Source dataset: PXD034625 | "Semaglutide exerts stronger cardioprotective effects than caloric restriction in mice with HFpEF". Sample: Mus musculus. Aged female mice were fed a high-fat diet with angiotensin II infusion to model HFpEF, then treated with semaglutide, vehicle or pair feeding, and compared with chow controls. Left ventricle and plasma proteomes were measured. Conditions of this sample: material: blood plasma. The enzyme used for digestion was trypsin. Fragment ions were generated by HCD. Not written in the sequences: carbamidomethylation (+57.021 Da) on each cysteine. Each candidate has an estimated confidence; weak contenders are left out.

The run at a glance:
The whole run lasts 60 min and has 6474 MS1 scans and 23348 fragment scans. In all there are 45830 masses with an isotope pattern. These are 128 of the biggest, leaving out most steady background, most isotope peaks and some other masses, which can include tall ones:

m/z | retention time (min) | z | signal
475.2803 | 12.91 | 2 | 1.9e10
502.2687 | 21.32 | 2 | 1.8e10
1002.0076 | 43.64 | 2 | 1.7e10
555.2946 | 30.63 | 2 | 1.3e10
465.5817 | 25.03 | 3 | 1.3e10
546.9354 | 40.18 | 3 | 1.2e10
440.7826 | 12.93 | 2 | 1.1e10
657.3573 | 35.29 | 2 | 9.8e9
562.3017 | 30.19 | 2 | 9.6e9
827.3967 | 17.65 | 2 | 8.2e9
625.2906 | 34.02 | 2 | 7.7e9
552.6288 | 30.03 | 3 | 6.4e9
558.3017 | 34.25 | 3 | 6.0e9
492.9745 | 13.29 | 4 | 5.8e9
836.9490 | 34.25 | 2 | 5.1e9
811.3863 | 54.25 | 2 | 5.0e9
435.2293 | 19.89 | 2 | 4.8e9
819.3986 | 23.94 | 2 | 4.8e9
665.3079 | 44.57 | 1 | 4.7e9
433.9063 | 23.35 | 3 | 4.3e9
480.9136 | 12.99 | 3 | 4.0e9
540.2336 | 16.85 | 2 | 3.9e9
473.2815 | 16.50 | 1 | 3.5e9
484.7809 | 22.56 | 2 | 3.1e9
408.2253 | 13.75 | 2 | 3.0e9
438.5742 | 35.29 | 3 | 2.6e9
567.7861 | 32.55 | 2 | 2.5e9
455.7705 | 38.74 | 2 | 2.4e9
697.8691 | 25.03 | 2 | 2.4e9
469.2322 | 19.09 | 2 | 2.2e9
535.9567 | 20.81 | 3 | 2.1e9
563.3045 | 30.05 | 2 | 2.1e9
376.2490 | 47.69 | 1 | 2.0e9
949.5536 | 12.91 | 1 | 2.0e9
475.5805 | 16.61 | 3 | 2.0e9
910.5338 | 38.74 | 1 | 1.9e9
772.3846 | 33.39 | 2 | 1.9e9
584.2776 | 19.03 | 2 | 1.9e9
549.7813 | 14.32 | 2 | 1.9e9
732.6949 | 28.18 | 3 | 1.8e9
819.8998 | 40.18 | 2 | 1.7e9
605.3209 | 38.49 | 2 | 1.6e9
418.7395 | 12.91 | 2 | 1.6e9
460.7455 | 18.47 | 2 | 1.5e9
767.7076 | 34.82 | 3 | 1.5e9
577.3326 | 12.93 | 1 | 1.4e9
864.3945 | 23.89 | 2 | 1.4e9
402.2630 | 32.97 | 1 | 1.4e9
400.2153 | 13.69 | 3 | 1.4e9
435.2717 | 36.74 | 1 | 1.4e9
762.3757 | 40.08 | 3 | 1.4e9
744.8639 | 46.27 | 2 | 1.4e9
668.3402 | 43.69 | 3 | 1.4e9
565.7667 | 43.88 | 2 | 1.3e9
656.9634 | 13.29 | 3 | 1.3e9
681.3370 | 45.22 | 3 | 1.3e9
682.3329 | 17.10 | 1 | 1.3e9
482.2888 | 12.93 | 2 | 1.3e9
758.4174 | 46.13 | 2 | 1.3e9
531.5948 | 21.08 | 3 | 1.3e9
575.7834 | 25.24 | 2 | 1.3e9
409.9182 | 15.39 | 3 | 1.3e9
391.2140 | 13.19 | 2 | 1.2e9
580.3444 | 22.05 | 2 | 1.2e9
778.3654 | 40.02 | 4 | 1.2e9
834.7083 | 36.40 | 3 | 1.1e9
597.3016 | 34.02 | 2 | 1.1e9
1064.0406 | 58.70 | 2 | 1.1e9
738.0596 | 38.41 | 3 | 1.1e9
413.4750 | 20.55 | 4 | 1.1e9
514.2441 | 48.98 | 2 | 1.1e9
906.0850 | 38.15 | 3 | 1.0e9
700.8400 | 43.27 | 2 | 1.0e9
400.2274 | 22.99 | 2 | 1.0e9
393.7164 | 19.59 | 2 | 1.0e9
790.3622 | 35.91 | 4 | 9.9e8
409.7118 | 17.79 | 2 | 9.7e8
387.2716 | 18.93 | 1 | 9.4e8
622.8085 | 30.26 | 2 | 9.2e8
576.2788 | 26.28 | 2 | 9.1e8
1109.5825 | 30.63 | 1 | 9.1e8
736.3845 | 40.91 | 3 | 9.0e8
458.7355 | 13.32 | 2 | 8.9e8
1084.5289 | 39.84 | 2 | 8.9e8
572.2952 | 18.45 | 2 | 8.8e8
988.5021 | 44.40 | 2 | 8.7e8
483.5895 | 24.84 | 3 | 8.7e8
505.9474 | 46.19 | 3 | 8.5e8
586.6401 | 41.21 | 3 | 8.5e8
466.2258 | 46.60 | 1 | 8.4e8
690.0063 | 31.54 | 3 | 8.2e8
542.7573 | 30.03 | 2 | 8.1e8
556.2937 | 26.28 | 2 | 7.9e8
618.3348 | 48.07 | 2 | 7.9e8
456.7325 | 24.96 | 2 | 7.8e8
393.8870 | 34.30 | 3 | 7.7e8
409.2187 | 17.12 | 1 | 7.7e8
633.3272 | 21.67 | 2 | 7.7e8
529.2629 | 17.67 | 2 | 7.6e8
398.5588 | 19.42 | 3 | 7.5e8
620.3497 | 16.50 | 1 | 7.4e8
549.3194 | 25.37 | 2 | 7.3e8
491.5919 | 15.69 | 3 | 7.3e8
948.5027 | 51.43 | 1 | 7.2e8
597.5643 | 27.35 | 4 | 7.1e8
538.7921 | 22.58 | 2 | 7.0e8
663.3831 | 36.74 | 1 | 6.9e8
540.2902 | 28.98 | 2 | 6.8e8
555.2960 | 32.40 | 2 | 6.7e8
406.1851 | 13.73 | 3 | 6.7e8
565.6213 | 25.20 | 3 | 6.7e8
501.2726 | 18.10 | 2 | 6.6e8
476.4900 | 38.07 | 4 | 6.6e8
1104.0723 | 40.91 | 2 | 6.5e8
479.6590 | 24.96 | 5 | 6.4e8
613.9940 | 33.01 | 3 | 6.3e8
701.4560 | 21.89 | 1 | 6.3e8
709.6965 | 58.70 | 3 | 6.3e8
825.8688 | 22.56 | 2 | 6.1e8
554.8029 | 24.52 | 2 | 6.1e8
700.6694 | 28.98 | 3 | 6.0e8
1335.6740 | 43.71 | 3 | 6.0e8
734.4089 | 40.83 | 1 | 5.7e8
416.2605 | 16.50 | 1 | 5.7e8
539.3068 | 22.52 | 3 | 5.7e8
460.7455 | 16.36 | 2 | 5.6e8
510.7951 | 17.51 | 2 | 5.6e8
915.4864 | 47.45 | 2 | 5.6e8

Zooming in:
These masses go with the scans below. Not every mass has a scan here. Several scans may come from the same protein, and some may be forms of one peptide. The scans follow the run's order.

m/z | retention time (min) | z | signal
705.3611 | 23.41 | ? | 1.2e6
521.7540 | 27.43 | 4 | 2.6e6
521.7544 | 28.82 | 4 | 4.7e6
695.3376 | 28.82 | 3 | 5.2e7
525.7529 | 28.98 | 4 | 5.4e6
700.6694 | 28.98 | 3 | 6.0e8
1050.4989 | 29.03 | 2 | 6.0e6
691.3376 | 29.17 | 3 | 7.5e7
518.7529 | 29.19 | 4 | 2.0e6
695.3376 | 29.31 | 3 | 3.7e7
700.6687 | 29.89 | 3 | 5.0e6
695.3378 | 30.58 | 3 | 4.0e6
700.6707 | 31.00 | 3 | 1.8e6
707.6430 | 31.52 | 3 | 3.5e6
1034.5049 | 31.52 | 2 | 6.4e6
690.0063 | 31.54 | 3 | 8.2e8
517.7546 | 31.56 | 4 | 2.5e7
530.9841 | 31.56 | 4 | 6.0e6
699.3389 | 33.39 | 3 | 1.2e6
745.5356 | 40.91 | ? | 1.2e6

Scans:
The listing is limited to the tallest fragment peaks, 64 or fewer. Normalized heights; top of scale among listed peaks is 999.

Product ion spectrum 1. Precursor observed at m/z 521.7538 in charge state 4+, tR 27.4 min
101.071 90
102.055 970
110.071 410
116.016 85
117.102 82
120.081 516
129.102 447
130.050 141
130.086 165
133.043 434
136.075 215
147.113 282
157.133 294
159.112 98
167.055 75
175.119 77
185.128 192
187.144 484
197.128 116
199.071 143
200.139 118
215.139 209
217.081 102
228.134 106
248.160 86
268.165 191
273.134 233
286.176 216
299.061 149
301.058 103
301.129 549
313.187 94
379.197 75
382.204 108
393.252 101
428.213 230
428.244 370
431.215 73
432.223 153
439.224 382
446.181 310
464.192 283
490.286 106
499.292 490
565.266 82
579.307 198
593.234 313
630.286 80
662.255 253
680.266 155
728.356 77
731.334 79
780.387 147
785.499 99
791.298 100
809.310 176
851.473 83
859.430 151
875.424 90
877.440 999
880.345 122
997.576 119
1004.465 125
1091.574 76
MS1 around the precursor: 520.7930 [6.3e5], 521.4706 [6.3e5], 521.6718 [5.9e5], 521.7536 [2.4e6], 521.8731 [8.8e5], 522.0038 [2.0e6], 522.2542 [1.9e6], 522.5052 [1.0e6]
Possible peptides:
- HYYESEALTIPSKDW[Oxidation]TK: 75%
Assigned peaks:
- y1, 147.113
- y2, 248.160
- y4, 565.266
- y6, 780.387
- y7, 877.440
- y7++, 439.224
- y9, 1091.574
- b2, 301.129
- b3, 464.192
- b4, 593.234
- b5, 680.266
- b6, 809.310
- b7, 880.345
- y1-H2O, 129.102
- y1-NH3, 130.086
- y3-H2O, 432.223
- y7-H2O, 859.430
- b3-H2O, 446.181
- b5-H2O, 662.255
- b6-H2O, 791.298
- a2, 273.134
- int. AL-CO, 157.133
- int. AL, 185.128
- int. LT-CO, 187.144
- int. LT-H2O, 197.128
- int. ES-H2O, 199.071
- int. LT, 215.139
- int. ES, 217.081
- int. ALT-H2O, 268.165
- int. ALT, 286.176
- int. PSK, 313.187
- int. PSKD, 428.213
- int. PSKDW[Oxidation], 630.286
- int. PSKDW[Oxidation]T, 731.334
- E immonium, 102.055
- H immonium, 110.071
- Y immonium, 136.075

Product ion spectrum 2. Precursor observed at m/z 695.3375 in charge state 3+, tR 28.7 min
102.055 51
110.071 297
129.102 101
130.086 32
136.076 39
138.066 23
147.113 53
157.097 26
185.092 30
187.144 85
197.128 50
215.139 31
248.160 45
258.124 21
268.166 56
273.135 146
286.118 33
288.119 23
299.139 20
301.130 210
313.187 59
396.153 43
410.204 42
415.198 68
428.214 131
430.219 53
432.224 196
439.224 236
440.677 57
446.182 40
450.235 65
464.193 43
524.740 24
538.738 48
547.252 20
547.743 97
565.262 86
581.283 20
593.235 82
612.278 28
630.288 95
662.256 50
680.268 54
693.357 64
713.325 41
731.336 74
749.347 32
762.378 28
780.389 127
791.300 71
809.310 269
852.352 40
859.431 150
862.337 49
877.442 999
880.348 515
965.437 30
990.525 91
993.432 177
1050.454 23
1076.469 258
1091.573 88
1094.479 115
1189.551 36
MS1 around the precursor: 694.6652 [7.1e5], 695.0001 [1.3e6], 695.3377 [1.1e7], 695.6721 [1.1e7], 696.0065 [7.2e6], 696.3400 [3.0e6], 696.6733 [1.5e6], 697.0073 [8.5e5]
Possible peptides:
- HYYESEALTIPSKDW[Oxidation]TK: 90%
Assigned peaks:
- y1, 147.113
- y2, 248.160
- y3, 450.235
- y4, 565.262
- y5, 693.357
- y6, 780.389
- y7, 877.442
- y7++, 439.224
- y8, 990.525
- y9, 1091.573
- b2, 301.130
- b3, 464.193
- b4, 593.235
- b5, 680.268
- b6, 809.310
- b7, 880.348
- b7++, 440.677
- b8, 993.432
- b9, 1094.479
- b9++, 547.743
- y1-H2O, 129.102
- y1-NH3, 130.086
- y3-H2O, 432.224
- y4-H2O, 547.252
- y6-H2O, 762.378
- y7-H2O, 859.431
- y7-H2O++, 430.219
- b3-H2O, 446.182
- b4-H2O++, 288.119
- b5-H2O, 662.256
- b6-H2O, 791.300
- b6-H2O++, 396.153
- b7-H2O, 862.337
- b9-H2O, 1076.469
- b9-H2O++, 538.738
- b10-H2O, 1189.551
- a2, 273.135
- a7, 852.352
- a8, 965.437
- int. PS-CO, 157.097
- int. PS, 185.092
- int. LT-CO, 187.144
- int. LT-H2O, 197.128
- int. LT, 215.139
- int. PSK, 313.187
- int. PSKD, 428.214
- int. PSKDW[Oxidation], 630.288
- int. PSKDW[Oxidation]T, 731.336
- E immonium, 102.055
- H immonium, 110.071
- Y immonium, 136.076

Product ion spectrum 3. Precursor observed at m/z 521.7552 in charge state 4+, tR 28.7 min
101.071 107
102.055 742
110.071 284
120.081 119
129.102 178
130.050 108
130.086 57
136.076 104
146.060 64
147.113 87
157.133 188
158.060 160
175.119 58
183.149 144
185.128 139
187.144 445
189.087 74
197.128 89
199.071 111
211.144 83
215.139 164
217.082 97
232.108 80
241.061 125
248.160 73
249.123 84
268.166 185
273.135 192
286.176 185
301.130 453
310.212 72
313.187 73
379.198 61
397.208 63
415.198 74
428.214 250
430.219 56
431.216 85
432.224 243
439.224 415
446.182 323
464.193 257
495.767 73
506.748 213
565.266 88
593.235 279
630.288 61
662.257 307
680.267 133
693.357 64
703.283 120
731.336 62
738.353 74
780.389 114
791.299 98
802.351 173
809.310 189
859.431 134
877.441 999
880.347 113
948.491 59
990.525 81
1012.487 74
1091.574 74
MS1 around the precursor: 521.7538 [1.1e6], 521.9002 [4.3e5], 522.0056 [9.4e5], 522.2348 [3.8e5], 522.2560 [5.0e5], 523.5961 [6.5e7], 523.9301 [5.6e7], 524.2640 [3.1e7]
Same neutral mass as scan 2, at another charge and at about the same time. Recurring here: scan 2's y2, y4, y5, y6, y7, y7++, y8 and y9.
Possible peptides:
- HYYESEALTIPSKDW[Oxidation]TK: 75%
Assigned peaks:
- y1, 147.113
- y2, 248.160
- y4, 565.266
- y5, 693.357
- y6, 780.389
- y7, 877.441
- y7++, 439.224
- y8, 990.525
- y8++, 495.767
- y9, 1091.574
- b2, 301.130
- b3, 464.193
- b4, 593.235
- b5, 680.267
- b6, 809.310
- b7, 880.347
- y1-H2O, 129.102
- y1-NH3, 130.086
- y3-H2O, 432.224
- y7-H2O, 859.431
- y7-H2O++, 430.219
- b3-H2O, 446.182
- b5-H2O, 662.257
- b6-H2O, 791.299
- a2, 273.135
- int. AL-CO, 157.133
- int. IP-CO, 183.149
- int. AL, 185.128
- int. LT-CO, 187.144
- int. ES-CO, 189.087
- int. LT-H2O, 197.128
- int. ES-H2O, 199.071
- int. IP, 211.144
- int. LT, 215.139
- int. ES, 217.082
- int. ALT-H2O, 268.166
- int. ALT, 286.176
- int. PSK, 313.187
- int. PSKD, 428.214
- int. PSKDW[Oxidation], 630.288
- int. PSKDW[Oxidation]T, 731.336
- E immonium, 102.055
- H immonium, 110.071
- Y immonium, 136.076

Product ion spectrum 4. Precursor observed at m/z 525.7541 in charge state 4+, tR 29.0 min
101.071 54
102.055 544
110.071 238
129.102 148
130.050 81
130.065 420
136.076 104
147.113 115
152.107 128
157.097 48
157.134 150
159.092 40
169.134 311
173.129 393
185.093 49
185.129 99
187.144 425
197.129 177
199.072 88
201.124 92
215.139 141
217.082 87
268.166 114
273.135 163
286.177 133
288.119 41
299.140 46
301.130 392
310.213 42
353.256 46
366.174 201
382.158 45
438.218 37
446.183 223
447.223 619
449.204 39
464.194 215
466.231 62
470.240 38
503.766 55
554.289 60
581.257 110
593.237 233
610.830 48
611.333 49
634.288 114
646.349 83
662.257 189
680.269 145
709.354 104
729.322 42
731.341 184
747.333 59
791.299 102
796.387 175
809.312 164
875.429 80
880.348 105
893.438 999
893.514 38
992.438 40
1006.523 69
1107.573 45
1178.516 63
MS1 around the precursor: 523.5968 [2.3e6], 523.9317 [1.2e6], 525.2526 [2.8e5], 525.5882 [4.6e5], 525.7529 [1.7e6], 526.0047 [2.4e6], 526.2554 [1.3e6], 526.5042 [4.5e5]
Compared with scan 2, the neutral mass is about 16.00 Da heavier. Shared peaks include that scan's b2, b3, b4, b5, b6, b7 and y1. Shifted by that mass: scan 2's y3 to 466.231, y4 to 581.257, y5 to 709.354, y6 to 796.387, y7 to 893.438.
Possible peptides:
- HYYESEALTIPSKDW[Dioxidation]TK: 90%
Assigned peaks:
- y1, 147.113
- y3, 466.231
- y4, 581.257
- y5, 709.354
- y6, 796.387
- y7, 893.438
- y7++, 447.223
- y8, 1006.523
- y8++, 503.766
- y9, 1107.573
- y9++, 554.289
- y10++, 610.830
- y11++, 646.349
- b2, 301.130
- b3, 464.194
- b4, 593.237
- b5, 680.269
- b6, 809.312
- b7, 880.348
- y1-H2O, 129.102
- y3-NH3, 449.204
- y7-H2O, 875.429
- y7-H2O++, 438.218
- b3-H2O, 446.183
- b4-H2O++, 288.119
- b5-H2O, 662.257
- b6-H2O, 791.299
- a2, 273.135
- int. PS-CO, 157.097
- int. AL-CO, 157.134
- int. PS, 185.093
- int. AL, 185.129
- int. LT-CO, 187.144
- int. LT-H2O, 197.129
- int. ES-H2O, 199.072
- int. LT, 215.139
- int. ES, 217.082
- int. ALT-H2O, 268.166
- int. ALT, 286.177
- int. PSKDW[Dioxidation]T, 747.333
- E immonium, 102.055
- H immonium, 110.071
- Y immonium, 136.076
- W immonium, 159.092
- y10++ M+1, 611.333

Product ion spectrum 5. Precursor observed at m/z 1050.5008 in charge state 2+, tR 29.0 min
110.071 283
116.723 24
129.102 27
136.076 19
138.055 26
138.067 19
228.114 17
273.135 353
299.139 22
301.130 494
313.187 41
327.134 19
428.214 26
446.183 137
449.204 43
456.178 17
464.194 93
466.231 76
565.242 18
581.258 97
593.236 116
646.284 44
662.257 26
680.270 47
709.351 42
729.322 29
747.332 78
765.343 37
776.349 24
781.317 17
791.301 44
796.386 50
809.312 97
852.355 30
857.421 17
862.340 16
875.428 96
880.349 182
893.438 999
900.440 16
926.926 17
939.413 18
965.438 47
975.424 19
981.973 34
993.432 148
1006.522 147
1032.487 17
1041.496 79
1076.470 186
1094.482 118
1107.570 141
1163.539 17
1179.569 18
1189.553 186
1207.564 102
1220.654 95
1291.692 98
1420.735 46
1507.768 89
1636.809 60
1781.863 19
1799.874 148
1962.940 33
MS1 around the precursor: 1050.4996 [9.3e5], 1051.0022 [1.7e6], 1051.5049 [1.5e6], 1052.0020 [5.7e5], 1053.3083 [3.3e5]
Same neutral mass as scan 4, in a different charge state and at about the same time. Recurring here: that scan's b7, y3, y4, y5, y6, y7, y8 and y9.
Possible peptides:
- HYYESEALTIPSKDW[Dioxidation]TK: 90%
Assigned peaks:
- y3, 466.231
- y4, 581.258
- y5, 709.351
- y6, 796.386
- y7, 893.438
- y8, 1006.522
- y9, 1107.570
- y10, 1220.654
- y11, 1291.692
- y12, 1420.735
- y13, 1507.768
- y14, 1636.809
- y15, 1799.874
- y15++, 900.440
- y16, 1962.940
- y16++, 981.973
- b2, 301.130
- b3, 464.194
- b4, 593.236
- b5, 680.270
- b6, 809.312
- b7, 880.349
- b8, 993.432
- b9, 1094.482
- b10, 1207.564
- b15++, 926.926
- y1-H2O, 129.102
- y3-NH3, 449.204
- y7-H2O, 875.428
- y15-H2O, 1781.863
- b3-H2O, 446.183
- b5-H2O, 662.257
- b6-H2O, 791.301
- b7-H2O, 862.340
- b8-H2O, 975.424
- b9-H2O, 1076.470
- b10-H2O, 1189.553
- a2, 273.135
- a4, 565.242
- a6, 781.317
- a7, 852.355
- a8, 965.438
- a10, 1179.569
- p-H2O++, 1041.496
- int. YY-CO, 299.139
- int. PSK, 313.187
- int. YY, 327.134
- int. PSKD, 428.214
- int. YYE, 456.178
- int. PSKDW[Dioxidation], 646.284
- int. PSKDW[Dioxidation]T, 747.332
- H immonium, 110.071
- Y immonium, 136.076

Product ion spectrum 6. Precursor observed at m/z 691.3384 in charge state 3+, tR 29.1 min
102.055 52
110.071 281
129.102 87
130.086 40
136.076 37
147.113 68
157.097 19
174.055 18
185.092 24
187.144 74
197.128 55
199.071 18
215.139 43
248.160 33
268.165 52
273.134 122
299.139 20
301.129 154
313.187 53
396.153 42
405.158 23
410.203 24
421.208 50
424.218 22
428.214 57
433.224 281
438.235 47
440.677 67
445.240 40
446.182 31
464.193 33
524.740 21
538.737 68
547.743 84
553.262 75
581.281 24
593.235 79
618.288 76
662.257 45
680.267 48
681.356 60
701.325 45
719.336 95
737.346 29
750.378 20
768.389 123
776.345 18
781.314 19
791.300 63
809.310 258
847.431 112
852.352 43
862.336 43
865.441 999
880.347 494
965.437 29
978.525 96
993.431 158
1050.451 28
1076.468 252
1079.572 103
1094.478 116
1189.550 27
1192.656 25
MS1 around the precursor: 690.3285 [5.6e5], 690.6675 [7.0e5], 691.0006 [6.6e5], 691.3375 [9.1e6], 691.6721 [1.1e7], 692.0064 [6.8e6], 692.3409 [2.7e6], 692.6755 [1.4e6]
Compared with scan 2, the neutral mass is about 12.00 Da lighter. Shared peaks include scan 2's b6, b7, b7++, b8, b9, b9++, y1 and y2. Moved by the same mass: scan 2's y3 to 438.235, y4 to 553.262, y5 to 681.356, y6 to 768.389, y7 to 865.441.
Possible peptides:
- HYYESEALTIPSKDW[Trp->Kynurenin]TK: 90%
Assigned peaks:
- y1, 147.113
- y2, 248.160
- y3, 438.235
- y4, 553.262
- y5, 681.356
- y6, 768.389
- y7, 865.441
- y7++, 433.224
- y8, 978.525
- y9, 1079.572
- y10, 1192.656
- b2, 301.129
- b3, 464.193
- b4, 593.235
- b5, 680.267
- b6, 809.310
- b6++, 405.158
- b7, 880.347
- b7++, 440.677
- b8, 993.431
- b9, 1094.478
- b9++, 547.743
- y1-H2O, 129.102
- y1-NH3, 130.086
- y3-NH3, 421.208
- y6-H2O, 750.378
- y7-H2O, 847.431
- y7-H2O++, 424.218
- b3-H2O, 446.182
- b5-H2O, 662.257
- b6-H2O, 791.300
- b6-H2O++, 396.153
- b7-H2O, 862.336
- b9-H2O, 1076.468
- b9-H2O++, 538.737
- b10-H2O, 1189.550
- a2, 273.134
- a6, 781.314
- a7, 852.352
- a8, 965.437
- int. PS-CO, 157.097
- int. PS, 185.092
- int. LT-CO, 187.144
- int. LT-H2O, 197.128
- int. LT, 215.139
- int. PSK, 313.187
- int. PSKD, 428.214
- int. PSKDW[Trp->Kynurenin], 618.288
- int. PSKDW[Trp->Kynurenin]T, 719.336
- E immonium, 102.055
- H immonium, 110.071
- Y immonium, 136.076

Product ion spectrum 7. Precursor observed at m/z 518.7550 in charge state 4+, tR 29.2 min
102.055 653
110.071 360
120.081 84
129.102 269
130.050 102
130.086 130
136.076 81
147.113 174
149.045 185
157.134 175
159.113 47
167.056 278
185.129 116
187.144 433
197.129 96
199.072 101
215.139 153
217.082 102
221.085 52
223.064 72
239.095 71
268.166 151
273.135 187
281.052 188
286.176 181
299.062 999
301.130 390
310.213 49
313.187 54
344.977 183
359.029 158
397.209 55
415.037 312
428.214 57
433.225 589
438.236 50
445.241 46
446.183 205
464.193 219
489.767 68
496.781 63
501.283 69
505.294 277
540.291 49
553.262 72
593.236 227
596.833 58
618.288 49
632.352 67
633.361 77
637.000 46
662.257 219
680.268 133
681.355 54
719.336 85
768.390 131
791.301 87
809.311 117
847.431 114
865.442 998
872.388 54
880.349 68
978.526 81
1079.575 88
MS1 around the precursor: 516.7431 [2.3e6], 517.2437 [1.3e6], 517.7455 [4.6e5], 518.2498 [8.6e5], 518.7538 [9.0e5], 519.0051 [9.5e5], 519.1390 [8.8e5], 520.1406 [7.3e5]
Same neutral mass as scan 6, at another charge and at about the same time. Recurring here: scan 6's y3, y4, y5, y6, y7, y7++, y8 and y9.
Possible peptides:
- HYYESEALTIPSKDW[Trp->Kynurenin]TK: 90%
Assigned peaks:
- y1, 147.113
- y3, 438.236
- y4, 553.262
- y5, 681.355
- y6, 768.390
- y7, 865.442
- y7++, 433.225
- y8, 978.526
- y8++, 489.767
- y9, 1079.575
- y9++, 540.291
- y10++, 596.833
- y11++, 632.352
- b2, 301.130
- b3, 464.193
- b4, 593.236
- b5, 680.268
- b6, 809.311
- b7, 880.349
- y1-H2O, 129.102
- y1-NH3, 130.086
- y7-H2O, 847.431
- b3-H2O, 446.183
- b5-H2O, 662.257
- b6-H2O, 791.301
- a2, 273.135
- int. AL-CO, 157.134
- int. AL, 185.129
- int. LT-CO, 187.144
- int. LT-H2O, 197.129
- int. ES-H2O, 199.072
- int. LT, 215.139
- int. ES, 217.082
- int. ALT-H2O, 268.166
- int. ALT, 286.176
- int. PSK, 313.187
- int. PSKD, 428.214
- int. PSKDW[Trp->Kynurenin], 618.288
- int. PSKDW[Trp->Kynurenin]T, 719.336
- E immonium, 102.055
- H immonium, 110.071
- Y immonium, 136.076

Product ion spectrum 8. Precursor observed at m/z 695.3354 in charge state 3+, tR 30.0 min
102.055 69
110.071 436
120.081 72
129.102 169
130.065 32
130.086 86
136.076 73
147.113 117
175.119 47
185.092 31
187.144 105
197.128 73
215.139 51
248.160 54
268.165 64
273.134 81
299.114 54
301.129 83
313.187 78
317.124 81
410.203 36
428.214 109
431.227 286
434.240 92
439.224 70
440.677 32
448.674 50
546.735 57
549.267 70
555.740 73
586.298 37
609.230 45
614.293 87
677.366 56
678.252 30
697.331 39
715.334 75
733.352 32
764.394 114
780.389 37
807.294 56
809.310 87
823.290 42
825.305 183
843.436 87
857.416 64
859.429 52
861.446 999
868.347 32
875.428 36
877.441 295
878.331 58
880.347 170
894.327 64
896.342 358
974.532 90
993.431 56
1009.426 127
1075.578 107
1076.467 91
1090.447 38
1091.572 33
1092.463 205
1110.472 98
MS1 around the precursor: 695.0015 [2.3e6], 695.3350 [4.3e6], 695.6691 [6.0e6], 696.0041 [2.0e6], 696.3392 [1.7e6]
Possible peptides:
- H[Oxidation]YYESEALTIPSKDWTK: 70%
Assigned peaks:
- y1, 147.113
- y2, 248.160
- y3, 434.240
- y4, 549.267
- y5, 677.366
- y6, 764.394
- y7, 861.446
- y7++, 431.227
- y8, 974.532
- y9, 1075.578
- b2, 317.124
- b4, 609.230
- b6, 825.305
- b7, 896.342
- b7++, 448.674
- b8, 1009.426
- b9, 1110.472
- b9++, 555.740
- y1-H2O, 129.102
- y1-NH3, 130.086
- y7-H2O, 843.436
- b2-H2O, 299.114
- b5-H2O, 678.252
- b6-H2O, 807.294
- b7-H2O, 878.331
- b9-H2O, 1092.463
- b9-H2O++, 546.735
- a7, 868.347
- int. PS, 185.092
- int. LT-CO, 187.144
- int. LT-H2O, 197.128
- int. LT, 215.139
- int. PSK, 313.187
- int. PSKD, 428.214
- int. PSKDW, 614.293
- E immonium, 102.055
- H immonium, 110.071
- Y immonium, 136.076

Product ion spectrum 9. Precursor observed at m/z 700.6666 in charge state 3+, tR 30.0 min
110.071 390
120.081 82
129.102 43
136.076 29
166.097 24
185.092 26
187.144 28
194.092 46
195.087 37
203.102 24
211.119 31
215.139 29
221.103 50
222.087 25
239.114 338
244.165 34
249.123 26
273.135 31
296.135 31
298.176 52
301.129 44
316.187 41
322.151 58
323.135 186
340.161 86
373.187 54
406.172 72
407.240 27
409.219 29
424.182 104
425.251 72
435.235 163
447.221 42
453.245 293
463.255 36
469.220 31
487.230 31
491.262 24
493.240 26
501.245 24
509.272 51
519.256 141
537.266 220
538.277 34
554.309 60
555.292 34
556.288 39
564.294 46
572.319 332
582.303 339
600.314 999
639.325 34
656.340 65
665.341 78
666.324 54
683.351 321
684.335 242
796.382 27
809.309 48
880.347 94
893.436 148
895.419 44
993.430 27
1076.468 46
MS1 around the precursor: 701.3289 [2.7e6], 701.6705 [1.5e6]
Possible peptides:
- HYYESEALTIPSKDW[Dioxidation]TK: 30%
Assigned peaks:
- y6, 796.382
- y7, 893.436
- y7++, 447.221
- b2, 301.129
- b6, 809.309
- b7, 880.347
- b8, 993.430
- y1-H2O, 129.102
- b9-H2O, 1076.468
- a2, 273.135
- H immonium, 110.071
- Y immonium, 136.076

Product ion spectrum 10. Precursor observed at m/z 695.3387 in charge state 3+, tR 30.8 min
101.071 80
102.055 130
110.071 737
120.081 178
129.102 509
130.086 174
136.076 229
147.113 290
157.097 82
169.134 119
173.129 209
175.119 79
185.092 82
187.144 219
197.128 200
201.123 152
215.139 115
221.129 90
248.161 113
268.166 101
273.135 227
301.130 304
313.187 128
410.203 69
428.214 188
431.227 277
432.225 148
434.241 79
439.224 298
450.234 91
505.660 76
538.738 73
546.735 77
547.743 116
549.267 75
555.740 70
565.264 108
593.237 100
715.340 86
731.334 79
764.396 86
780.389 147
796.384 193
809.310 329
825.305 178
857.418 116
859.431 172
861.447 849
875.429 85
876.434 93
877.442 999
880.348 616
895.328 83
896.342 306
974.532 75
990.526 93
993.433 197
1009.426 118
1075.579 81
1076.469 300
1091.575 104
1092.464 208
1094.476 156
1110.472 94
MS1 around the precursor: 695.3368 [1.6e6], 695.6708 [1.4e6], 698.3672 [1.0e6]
Same precursor as scan 2, but 2 min later. The peaks in common include scan 2's y2, y3, y4, y6, y7, y7++, y8 and y9.
Possible peptides:
- HYYESEALTIPSKDW[Oxidation]TK: 65%
- HYYESEALTIP[Oxidation]SKDWTK: 5%
The site of the modification is ambiguous.
Assigned peaks (best match):
- y1, 147.113
- y2, 248.161
- y3, 450.234
- y4, 565.264
- y6, 780.389
- y7, 877.442
- y7++, 439.224
- y8, 990.526
- y9, 1091.575
- b2, 301.130
- b4, 593.237
- b6, 809.310
- b7, 880.348
- b8, 993.433
- b9, 1094.476
- b9++, 547.743
- y1-H2O, 129.102
- y1-NH3, 130.086
- y3-H2O, 432.225
- y7-H2O, 859.431
- b9-H2O, 1076.469
- b9-H2O++, 538.738
- a2, 273.135
- int. PS-CO, 157.097
- int. PS, 185.092
- int. LT-CO, 187.144
- int. LT-H2O, 197.128
- int. LT, 215.139
- int. PSK, 313.187
- int. PSKD, 428.214
- int. PSKDW[Oxidation]T, 731.334
- E immonium, 102.055
- H immonium, 110.071
- Y immonium, 136.076

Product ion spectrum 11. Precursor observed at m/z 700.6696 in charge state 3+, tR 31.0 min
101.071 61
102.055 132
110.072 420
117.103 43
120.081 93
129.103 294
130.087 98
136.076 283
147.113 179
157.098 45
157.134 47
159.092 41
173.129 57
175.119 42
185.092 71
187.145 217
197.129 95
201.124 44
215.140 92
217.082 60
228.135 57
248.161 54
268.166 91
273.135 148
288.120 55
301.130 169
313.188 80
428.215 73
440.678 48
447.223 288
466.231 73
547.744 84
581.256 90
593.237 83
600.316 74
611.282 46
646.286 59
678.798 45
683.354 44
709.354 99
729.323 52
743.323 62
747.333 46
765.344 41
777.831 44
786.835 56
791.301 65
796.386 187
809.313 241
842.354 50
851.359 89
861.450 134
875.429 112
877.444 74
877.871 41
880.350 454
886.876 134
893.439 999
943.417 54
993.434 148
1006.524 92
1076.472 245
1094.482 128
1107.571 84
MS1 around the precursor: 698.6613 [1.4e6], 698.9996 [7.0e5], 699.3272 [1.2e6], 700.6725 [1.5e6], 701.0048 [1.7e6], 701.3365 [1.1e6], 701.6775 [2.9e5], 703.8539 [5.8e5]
The same neutral mass as scan 5, at another charge, but 2 min later. The peaks in common include that scan's b9, y3, y4, y5, y6, y7, y8 and y9.
Possible peptides:
- HYYESEALTIPSKDW[Dioxidation]TK: 90%
Assigned peaks:
- y1, 147.113
- y2, 248.161
- y3, 466.231
- y4, 581.256
- y5, 709.354
- y6, 796.386
- y7, 893.439
- y7++, 447.223
- y8, 1006.524
- y9, 1107.571
- b2, 301.130
- b4, 593.237
- b6, 809.313
- b7, 880.350
- b7++, 440.678
- b8, 993.434
- b9, 1094.482
- b9++, 547.744
- y1-H2O, 129.103
- y1-NH3, 130.087
- y7-H2O, 875.429
- b4-H2O++, 288.120
- b6-H2O, 791.301
- b9-H2O, 1076.472
- a2, 273.135
- int. PS-CO, 157.098
- int. PS, 185.092
- int. LT-CO, 187.145
- int. LT-H2O, 197.129
- int. LT, 215.140
- int. ES, 217.082
- int. PSK, 313.188
- int. PSKD, 428.215
- int. PSKDW[Dioxidation], 646.286
- int. PSKDW[Dioxidation]T, 747.333
- E immonium, 102.055
- H immonium, 110.072
- Y immonium, 136.076
- W immonium, 159.092

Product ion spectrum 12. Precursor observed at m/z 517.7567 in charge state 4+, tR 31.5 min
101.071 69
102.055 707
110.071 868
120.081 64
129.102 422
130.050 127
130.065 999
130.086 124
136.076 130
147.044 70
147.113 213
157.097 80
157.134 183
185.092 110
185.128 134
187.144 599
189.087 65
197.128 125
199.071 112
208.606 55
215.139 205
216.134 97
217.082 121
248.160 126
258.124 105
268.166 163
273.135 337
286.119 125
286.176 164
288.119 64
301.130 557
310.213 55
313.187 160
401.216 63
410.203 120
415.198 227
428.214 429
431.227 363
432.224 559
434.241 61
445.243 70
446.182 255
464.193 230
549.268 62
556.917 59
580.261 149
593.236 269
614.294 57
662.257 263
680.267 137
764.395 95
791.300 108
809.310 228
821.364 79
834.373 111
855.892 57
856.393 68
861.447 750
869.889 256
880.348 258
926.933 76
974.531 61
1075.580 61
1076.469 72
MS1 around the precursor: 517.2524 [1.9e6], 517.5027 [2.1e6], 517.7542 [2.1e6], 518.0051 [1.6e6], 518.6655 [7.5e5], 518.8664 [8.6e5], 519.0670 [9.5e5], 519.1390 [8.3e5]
Against scan 7, the neutral mass is about 3.99 Da lighter. Shared peaks include scan 7's b2, b3, b4, b5, b6, b7 and y1. Moved by the same mass, divided by the ion's charge: scan 7's y3 to 434.241, y4 to 549.268, y6 to 764.395, y7 to 861.447, y7++ to 431.227.
Possible peptides:
- HYYESEALTIPSKDWTK: 99%
Assigned peaks:
- y1, 147.113
- y2, 248.160
- y3, 434.241
- y4, 549.268
- y6, 764.395
- y7, 861.447
- y7++, 431.227
- y8, 974.531
- y9, 1075.580
- b2, 301.130
- b3, 464.193
- b4, 593.236
- b5, 680.267
- b6, 809.310
- b7, 880.348
- y1-H2O, 129.102
- y1-NH3, 130.086
- b3-H2O, 446.182
- b4-H2O++, 288.119
- b5-H2O, 662.257
- b6-H2O, 791.300
- b9-H2O, 1076.469
- a2, 273.135
- int. PS-CO, 157.097
- int. AL-CO, 157.134
- int. PS, 185.092
- int. AL, 185.128
- int. LT-CO, 187.144
- int. ES-CO, 189.087
- int. LT-H2O, 197.128
- int. ES-H2O, 199.071
- int. LT, 215.139
- int. SK, 216.134
- int. ES, 217.082
- int. ALT-H2O, 268.166
- int. ALT, 286.176
- int. PSK, 313.187
- int. PSKD, 428.214
- int. PSKDW, 614.294
- E immonium, 102.055
- H immonium, 110.071
- Y immonium, 136.076

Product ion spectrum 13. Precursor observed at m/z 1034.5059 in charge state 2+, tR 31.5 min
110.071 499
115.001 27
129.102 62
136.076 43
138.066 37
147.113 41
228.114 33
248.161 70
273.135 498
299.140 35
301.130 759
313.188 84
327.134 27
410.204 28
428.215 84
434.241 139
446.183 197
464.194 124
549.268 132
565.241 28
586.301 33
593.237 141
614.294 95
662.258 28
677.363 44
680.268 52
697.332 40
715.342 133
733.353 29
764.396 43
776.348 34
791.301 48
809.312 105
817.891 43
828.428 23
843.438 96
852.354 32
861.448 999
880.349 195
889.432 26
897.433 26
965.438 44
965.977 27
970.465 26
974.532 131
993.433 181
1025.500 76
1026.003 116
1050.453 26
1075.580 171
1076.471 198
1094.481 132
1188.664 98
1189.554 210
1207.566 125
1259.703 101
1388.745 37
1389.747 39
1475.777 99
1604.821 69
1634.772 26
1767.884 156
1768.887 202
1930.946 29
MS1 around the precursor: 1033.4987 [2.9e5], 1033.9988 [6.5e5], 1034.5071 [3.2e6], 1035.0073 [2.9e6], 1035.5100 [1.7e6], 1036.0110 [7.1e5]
Same neutral mass as scan 12, in a different charge state and at about the same time. Recurring here: scan 12's y1, y2, y3, y4, y6, y7, y8 and y9.
Possible peptides:
- HYYESEALTIPSKDWTK: 99%
Assigned peaks:
- y1, 147.113
- y2, 248.161
- y3, 434.241
- y4, 549.268
- y5, 677.363
- y6, 764.396
- y7, 861.448
- y8, 974.532
- y9, 1075.580
- y10, 1188.664
- y11, 1259.703
- y12, 1388.745
- y13, 1475.777
- y14, 1604.821
- y15, 1767.884
- y16, 1930.946
- y16++, 965.977
- b2, 301.130
- b3, 464.194
- b4, 593.237
- b5, 680.268
- b6, 809.312
- b7, 880.349
- b8, 993.433
- b9, 1094.481
- b10, 1207.566
- b14, 1634.772
- b14++, 817.891
- y1-H2O, 129.102
- y7-H2O, 843.438
- b3-H2O, 446.183
- b5-H2O, 662.258
- b6-H2O, 791.301
- b9-H2O, 1076.471
- b10-H2O, 1189.554
- a2, 273.135
- a4, 565.241
- a7, 852.354
- a8, 965.438
- p-H2O++, 1025.500
- p-NH3++, 1026.003
- int. YY-CO, 299.140
- int. PSK, 313.188
- int. YY, 327.134
- int. PSKD, 428.215
- int. PSKDW, 614.294
- int. PSKDWT, 715.342
- H immonium, 110.071
- Y immonium, 136.076
- y12 M+1, 1389.747
- y15 M+1, 1768.887

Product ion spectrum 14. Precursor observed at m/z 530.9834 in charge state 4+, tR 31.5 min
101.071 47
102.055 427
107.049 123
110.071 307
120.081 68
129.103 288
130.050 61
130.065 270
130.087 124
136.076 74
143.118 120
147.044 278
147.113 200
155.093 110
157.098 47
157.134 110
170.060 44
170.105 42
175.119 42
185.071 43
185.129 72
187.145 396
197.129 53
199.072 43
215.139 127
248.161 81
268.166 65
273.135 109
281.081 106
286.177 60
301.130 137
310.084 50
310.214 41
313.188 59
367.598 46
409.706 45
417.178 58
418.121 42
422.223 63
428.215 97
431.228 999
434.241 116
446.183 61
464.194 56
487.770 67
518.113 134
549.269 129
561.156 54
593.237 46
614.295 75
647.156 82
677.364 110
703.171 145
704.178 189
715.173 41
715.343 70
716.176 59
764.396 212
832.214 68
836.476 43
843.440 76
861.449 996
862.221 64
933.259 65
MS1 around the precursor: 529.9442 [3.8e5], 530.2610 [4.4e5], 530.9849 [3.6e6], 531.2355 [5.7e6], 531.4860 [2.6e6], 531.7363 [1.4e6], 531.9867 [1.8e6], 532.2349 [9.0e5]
Against scan 12, the neutral mass is about 52.91 Da heavier. Shared peaks include scan 12's b3, y1, y2, y3, y4, y6, y7 and y7++. Shifted by that mass: that scan's b6 to 862.221, b7 to 933.259.
Possible peptides:
- HYYESEALTIPSKDWTK, carrying an iron(III) ion in place of three protons (+52.911 Da) at an undetermined site: 90%
Assigned peaks:
- y1, 147.113
- y2, 248.161
- y3, 434.241
- y4, 549.269
- y5, 677.364
- y6, 764.396
- y7, 861.449
- y7++, 431.228
- y8++, 487.770
- b2, 301.130
- b3, 464.194
- b6, 862.221
- b7, 933.259
- y1-H2O, 129.103
- y1-NH3, 130.087
- y7-H2O, 843.440
- y7-H2O++, 422.223
- b3-H2O, 446.183
- b5-H2O, 715.173
- a2, 273.135
- int. AL-CO, 157.134
- int. AL, 185.129
- int. LT-CO, 187.145
- int. LT-H2O, 197.129
- int. LT, 215.139
- int. ALT-H2O, 268.166
- int. ALT, 286.177
- int. PSK, 313.188
- int. PSKD, 428.215
- int. PSKDW, 614.295
- int. PSKDWT, 715.343
- E immonium, 102.055
- H immonium, 110.071
- Y immonium, 136.076

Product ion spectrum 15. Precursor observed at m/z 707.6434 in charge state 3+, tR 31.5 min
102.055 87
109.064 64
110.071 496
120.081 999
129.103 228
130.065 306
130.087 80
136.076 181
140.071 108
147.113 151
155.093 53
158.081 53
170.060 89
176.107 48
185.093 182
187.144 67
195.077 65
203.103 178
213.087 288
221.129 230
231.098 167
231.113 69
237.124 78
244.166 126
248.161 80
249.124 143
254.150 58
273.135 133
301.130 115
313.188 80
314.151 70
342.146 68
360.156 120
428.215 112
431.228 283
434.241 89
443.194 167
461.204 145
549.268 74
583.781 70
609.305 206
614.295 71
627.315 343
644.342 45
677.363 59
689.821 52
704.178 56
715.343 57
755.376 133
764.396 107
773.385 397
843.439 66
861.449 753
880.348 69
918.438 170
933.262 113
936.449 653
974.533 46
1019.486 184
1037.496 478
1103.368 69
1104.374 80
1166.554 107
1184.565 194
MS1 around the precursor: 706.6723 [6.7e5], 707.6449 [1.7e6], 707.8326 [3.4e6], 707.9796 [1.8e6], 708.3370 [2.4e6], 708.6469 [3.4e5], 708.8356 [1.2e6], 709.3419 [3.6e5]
The same neutral mass as scan 14, in a different charge state and at about the same time. A modification may sit on another residue here, which would move the fragments between the two sites. Shared peaks include that scan's y1, y2, y3, y4, y5, y6, y7 and y7++.
Possible peptides:
- HYYESEALTIPSKDWTK with an iron(III) ion in place of three protons (+52.911 Da); the site is not settled: 90%
Assigned peaks:
- y1, 147.113
- y2, 248.161
- y3, 434.241
- y4, 549.268
- y5, 677.363
- y6, 764.396
- y7, 861.449
- y7++, 431.228
- y8, 974.533
- b2, 301.130
- b7, 933.262
- y1-H2O, 129.103
- y1-NH3, 130.087
- y7-H2O, 843.439
- a2, 273.135
- int. PSK, 313.188
- int. PSKD, 428.215
- int. PSKDW, 614.295
- int. PSKDWT, 715.343
- E immonium, 102.055
- H immonium, 110.071
- Y immonium, 136.076

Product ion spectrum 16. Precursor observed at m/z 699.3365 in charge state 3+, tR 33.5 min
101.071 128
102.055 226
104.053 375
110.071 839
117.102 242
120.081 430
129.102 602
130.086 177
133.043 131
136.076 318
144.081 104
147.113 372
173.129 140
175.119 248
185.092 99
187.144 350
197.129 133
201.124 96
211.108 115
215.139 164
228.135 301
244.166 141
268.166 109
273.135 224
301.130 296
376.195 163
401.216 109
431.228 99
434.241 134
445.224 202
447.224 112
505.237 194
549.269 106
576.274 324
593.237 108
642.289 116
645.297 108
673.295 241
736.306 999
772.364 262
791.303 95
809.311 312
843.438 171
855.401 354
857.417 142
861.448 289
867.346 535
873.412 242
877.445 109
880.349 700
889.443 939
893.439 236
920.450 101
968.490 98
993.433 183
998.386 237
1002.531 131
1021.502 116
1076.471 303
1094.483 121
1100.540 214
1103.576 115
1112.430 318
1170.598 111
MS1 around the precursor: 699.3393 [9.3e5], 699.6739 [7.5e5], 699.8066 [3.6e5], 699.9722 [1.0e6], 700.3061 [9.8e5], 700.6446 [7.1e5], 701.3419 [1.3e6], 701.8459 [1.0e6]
Relative to scan 12, this peptide measures about 27.99 Da heavier. Shared peaks include scan 12's b2, b4, b6, b7, y1, y3 and y4. Moved by the same mass, divided by the ion's charge: that scan's y7 to 889.443, y7++ to 445.224, y8 to 1002.531, y9 to 1103.576.
Possible peptides:
- HYYESEALTIPS[Formyl]KDWTK: 55%
- HYYESEALTIPSK[Formyl]DWTK: 30%
The site of the modification is ambiguous.
Assigned peaks (best match):
- y1, 147.113
- y3, 434.241
- y4, 549.269
- y7, 889.443
- y7++, 445.224
- y8, 1002.531
- y9, 1103.576
- b2, 301.130
- b4, 593.237
- b6, 809.311
- b7, 880.349
- b8, 993.433
- b9, 1094.483
- y1-H2O, 129.102
- y1-NH3, 130.086
- b6-H2O, 791.303
- b9-H2O, 1076.471
- a2, 273.135
- int. PS[Formyl]KDW, 642.289
- E immonium, 102.055
- H immonium, 110.071
- Y immonium, 136.076

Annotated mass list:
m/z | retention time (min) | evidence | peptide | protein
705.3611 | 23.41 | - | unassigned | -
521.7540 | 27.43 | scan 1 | HYYESEALTIPSKDW[Oxidation]TK (uncertain) | Serpina6, if the peptide is right
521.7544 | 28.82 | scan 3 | HYYESEALTIPSKDW[Oxidation]TK (uncertain) | Serpina6, if the peptide is right
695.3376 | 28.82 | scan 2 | HYYESEALTIPSKDW[Oxidation]TK | Serpina6
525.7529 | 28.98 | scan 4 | HYYESEALTIPSKDW[Dioxidation]TK | Serpina6
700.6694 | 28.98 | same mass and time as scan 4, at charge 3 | HYYESEALTIPSKDW[Dioxidation]TK | Serpina6
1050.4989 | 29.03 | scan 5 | HYYESEALTIPSKDW[Dioxidation]TK | Serpina6
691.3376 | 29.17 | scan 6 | HYYESEALTIPSKDW[Trp->Kynurenin]TK | Serpina6
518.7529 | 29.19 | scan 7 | HYYESEALTIPSKDW[Trp->Kynurenin]TK | Serpina6
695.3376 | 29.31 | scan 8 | H[Oxidation]YYESEALTIPSKDWTK (uncertain) | Serpina6, if the peptide is right
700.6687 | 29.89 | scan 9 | HYYESEALTIPSKDW[Dioxidation]TK (only a guess) | Serpina6, if the peptide is right
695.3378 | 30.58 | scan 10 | HYYESEALTIPSKDW[Oxidation]TK (uncertain) | Serpina6, if the peptide is right
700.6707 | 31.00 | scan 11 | HYYESEALTIPSKDW[Dioxidation]TK | Serpina6
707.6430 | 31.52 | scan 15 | HYYESEALTIPSKDWTK plus an iron(III) ion in place of three protons (+52.911 Da), site not determined | Serpina6
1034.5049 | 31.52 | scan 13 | HYYESEALTIPSKDWTK | Serpina6
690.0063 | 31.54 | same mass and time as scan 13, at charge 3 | HYYESEALTIPSKDWTK | Serpina6
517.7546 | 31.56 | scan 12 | HYYESEALTIPSKDWTK | Serpina6
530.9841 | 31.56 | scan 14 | HYYESEALTIPSKDWTK with an iron(III) ion in place of three protons (+52.911 Da) (unlocalised) | Serpina6
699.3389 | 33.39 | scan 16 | HYYESEALTIPS[Formyl]KDWTK (site uncertain) | Serpina6
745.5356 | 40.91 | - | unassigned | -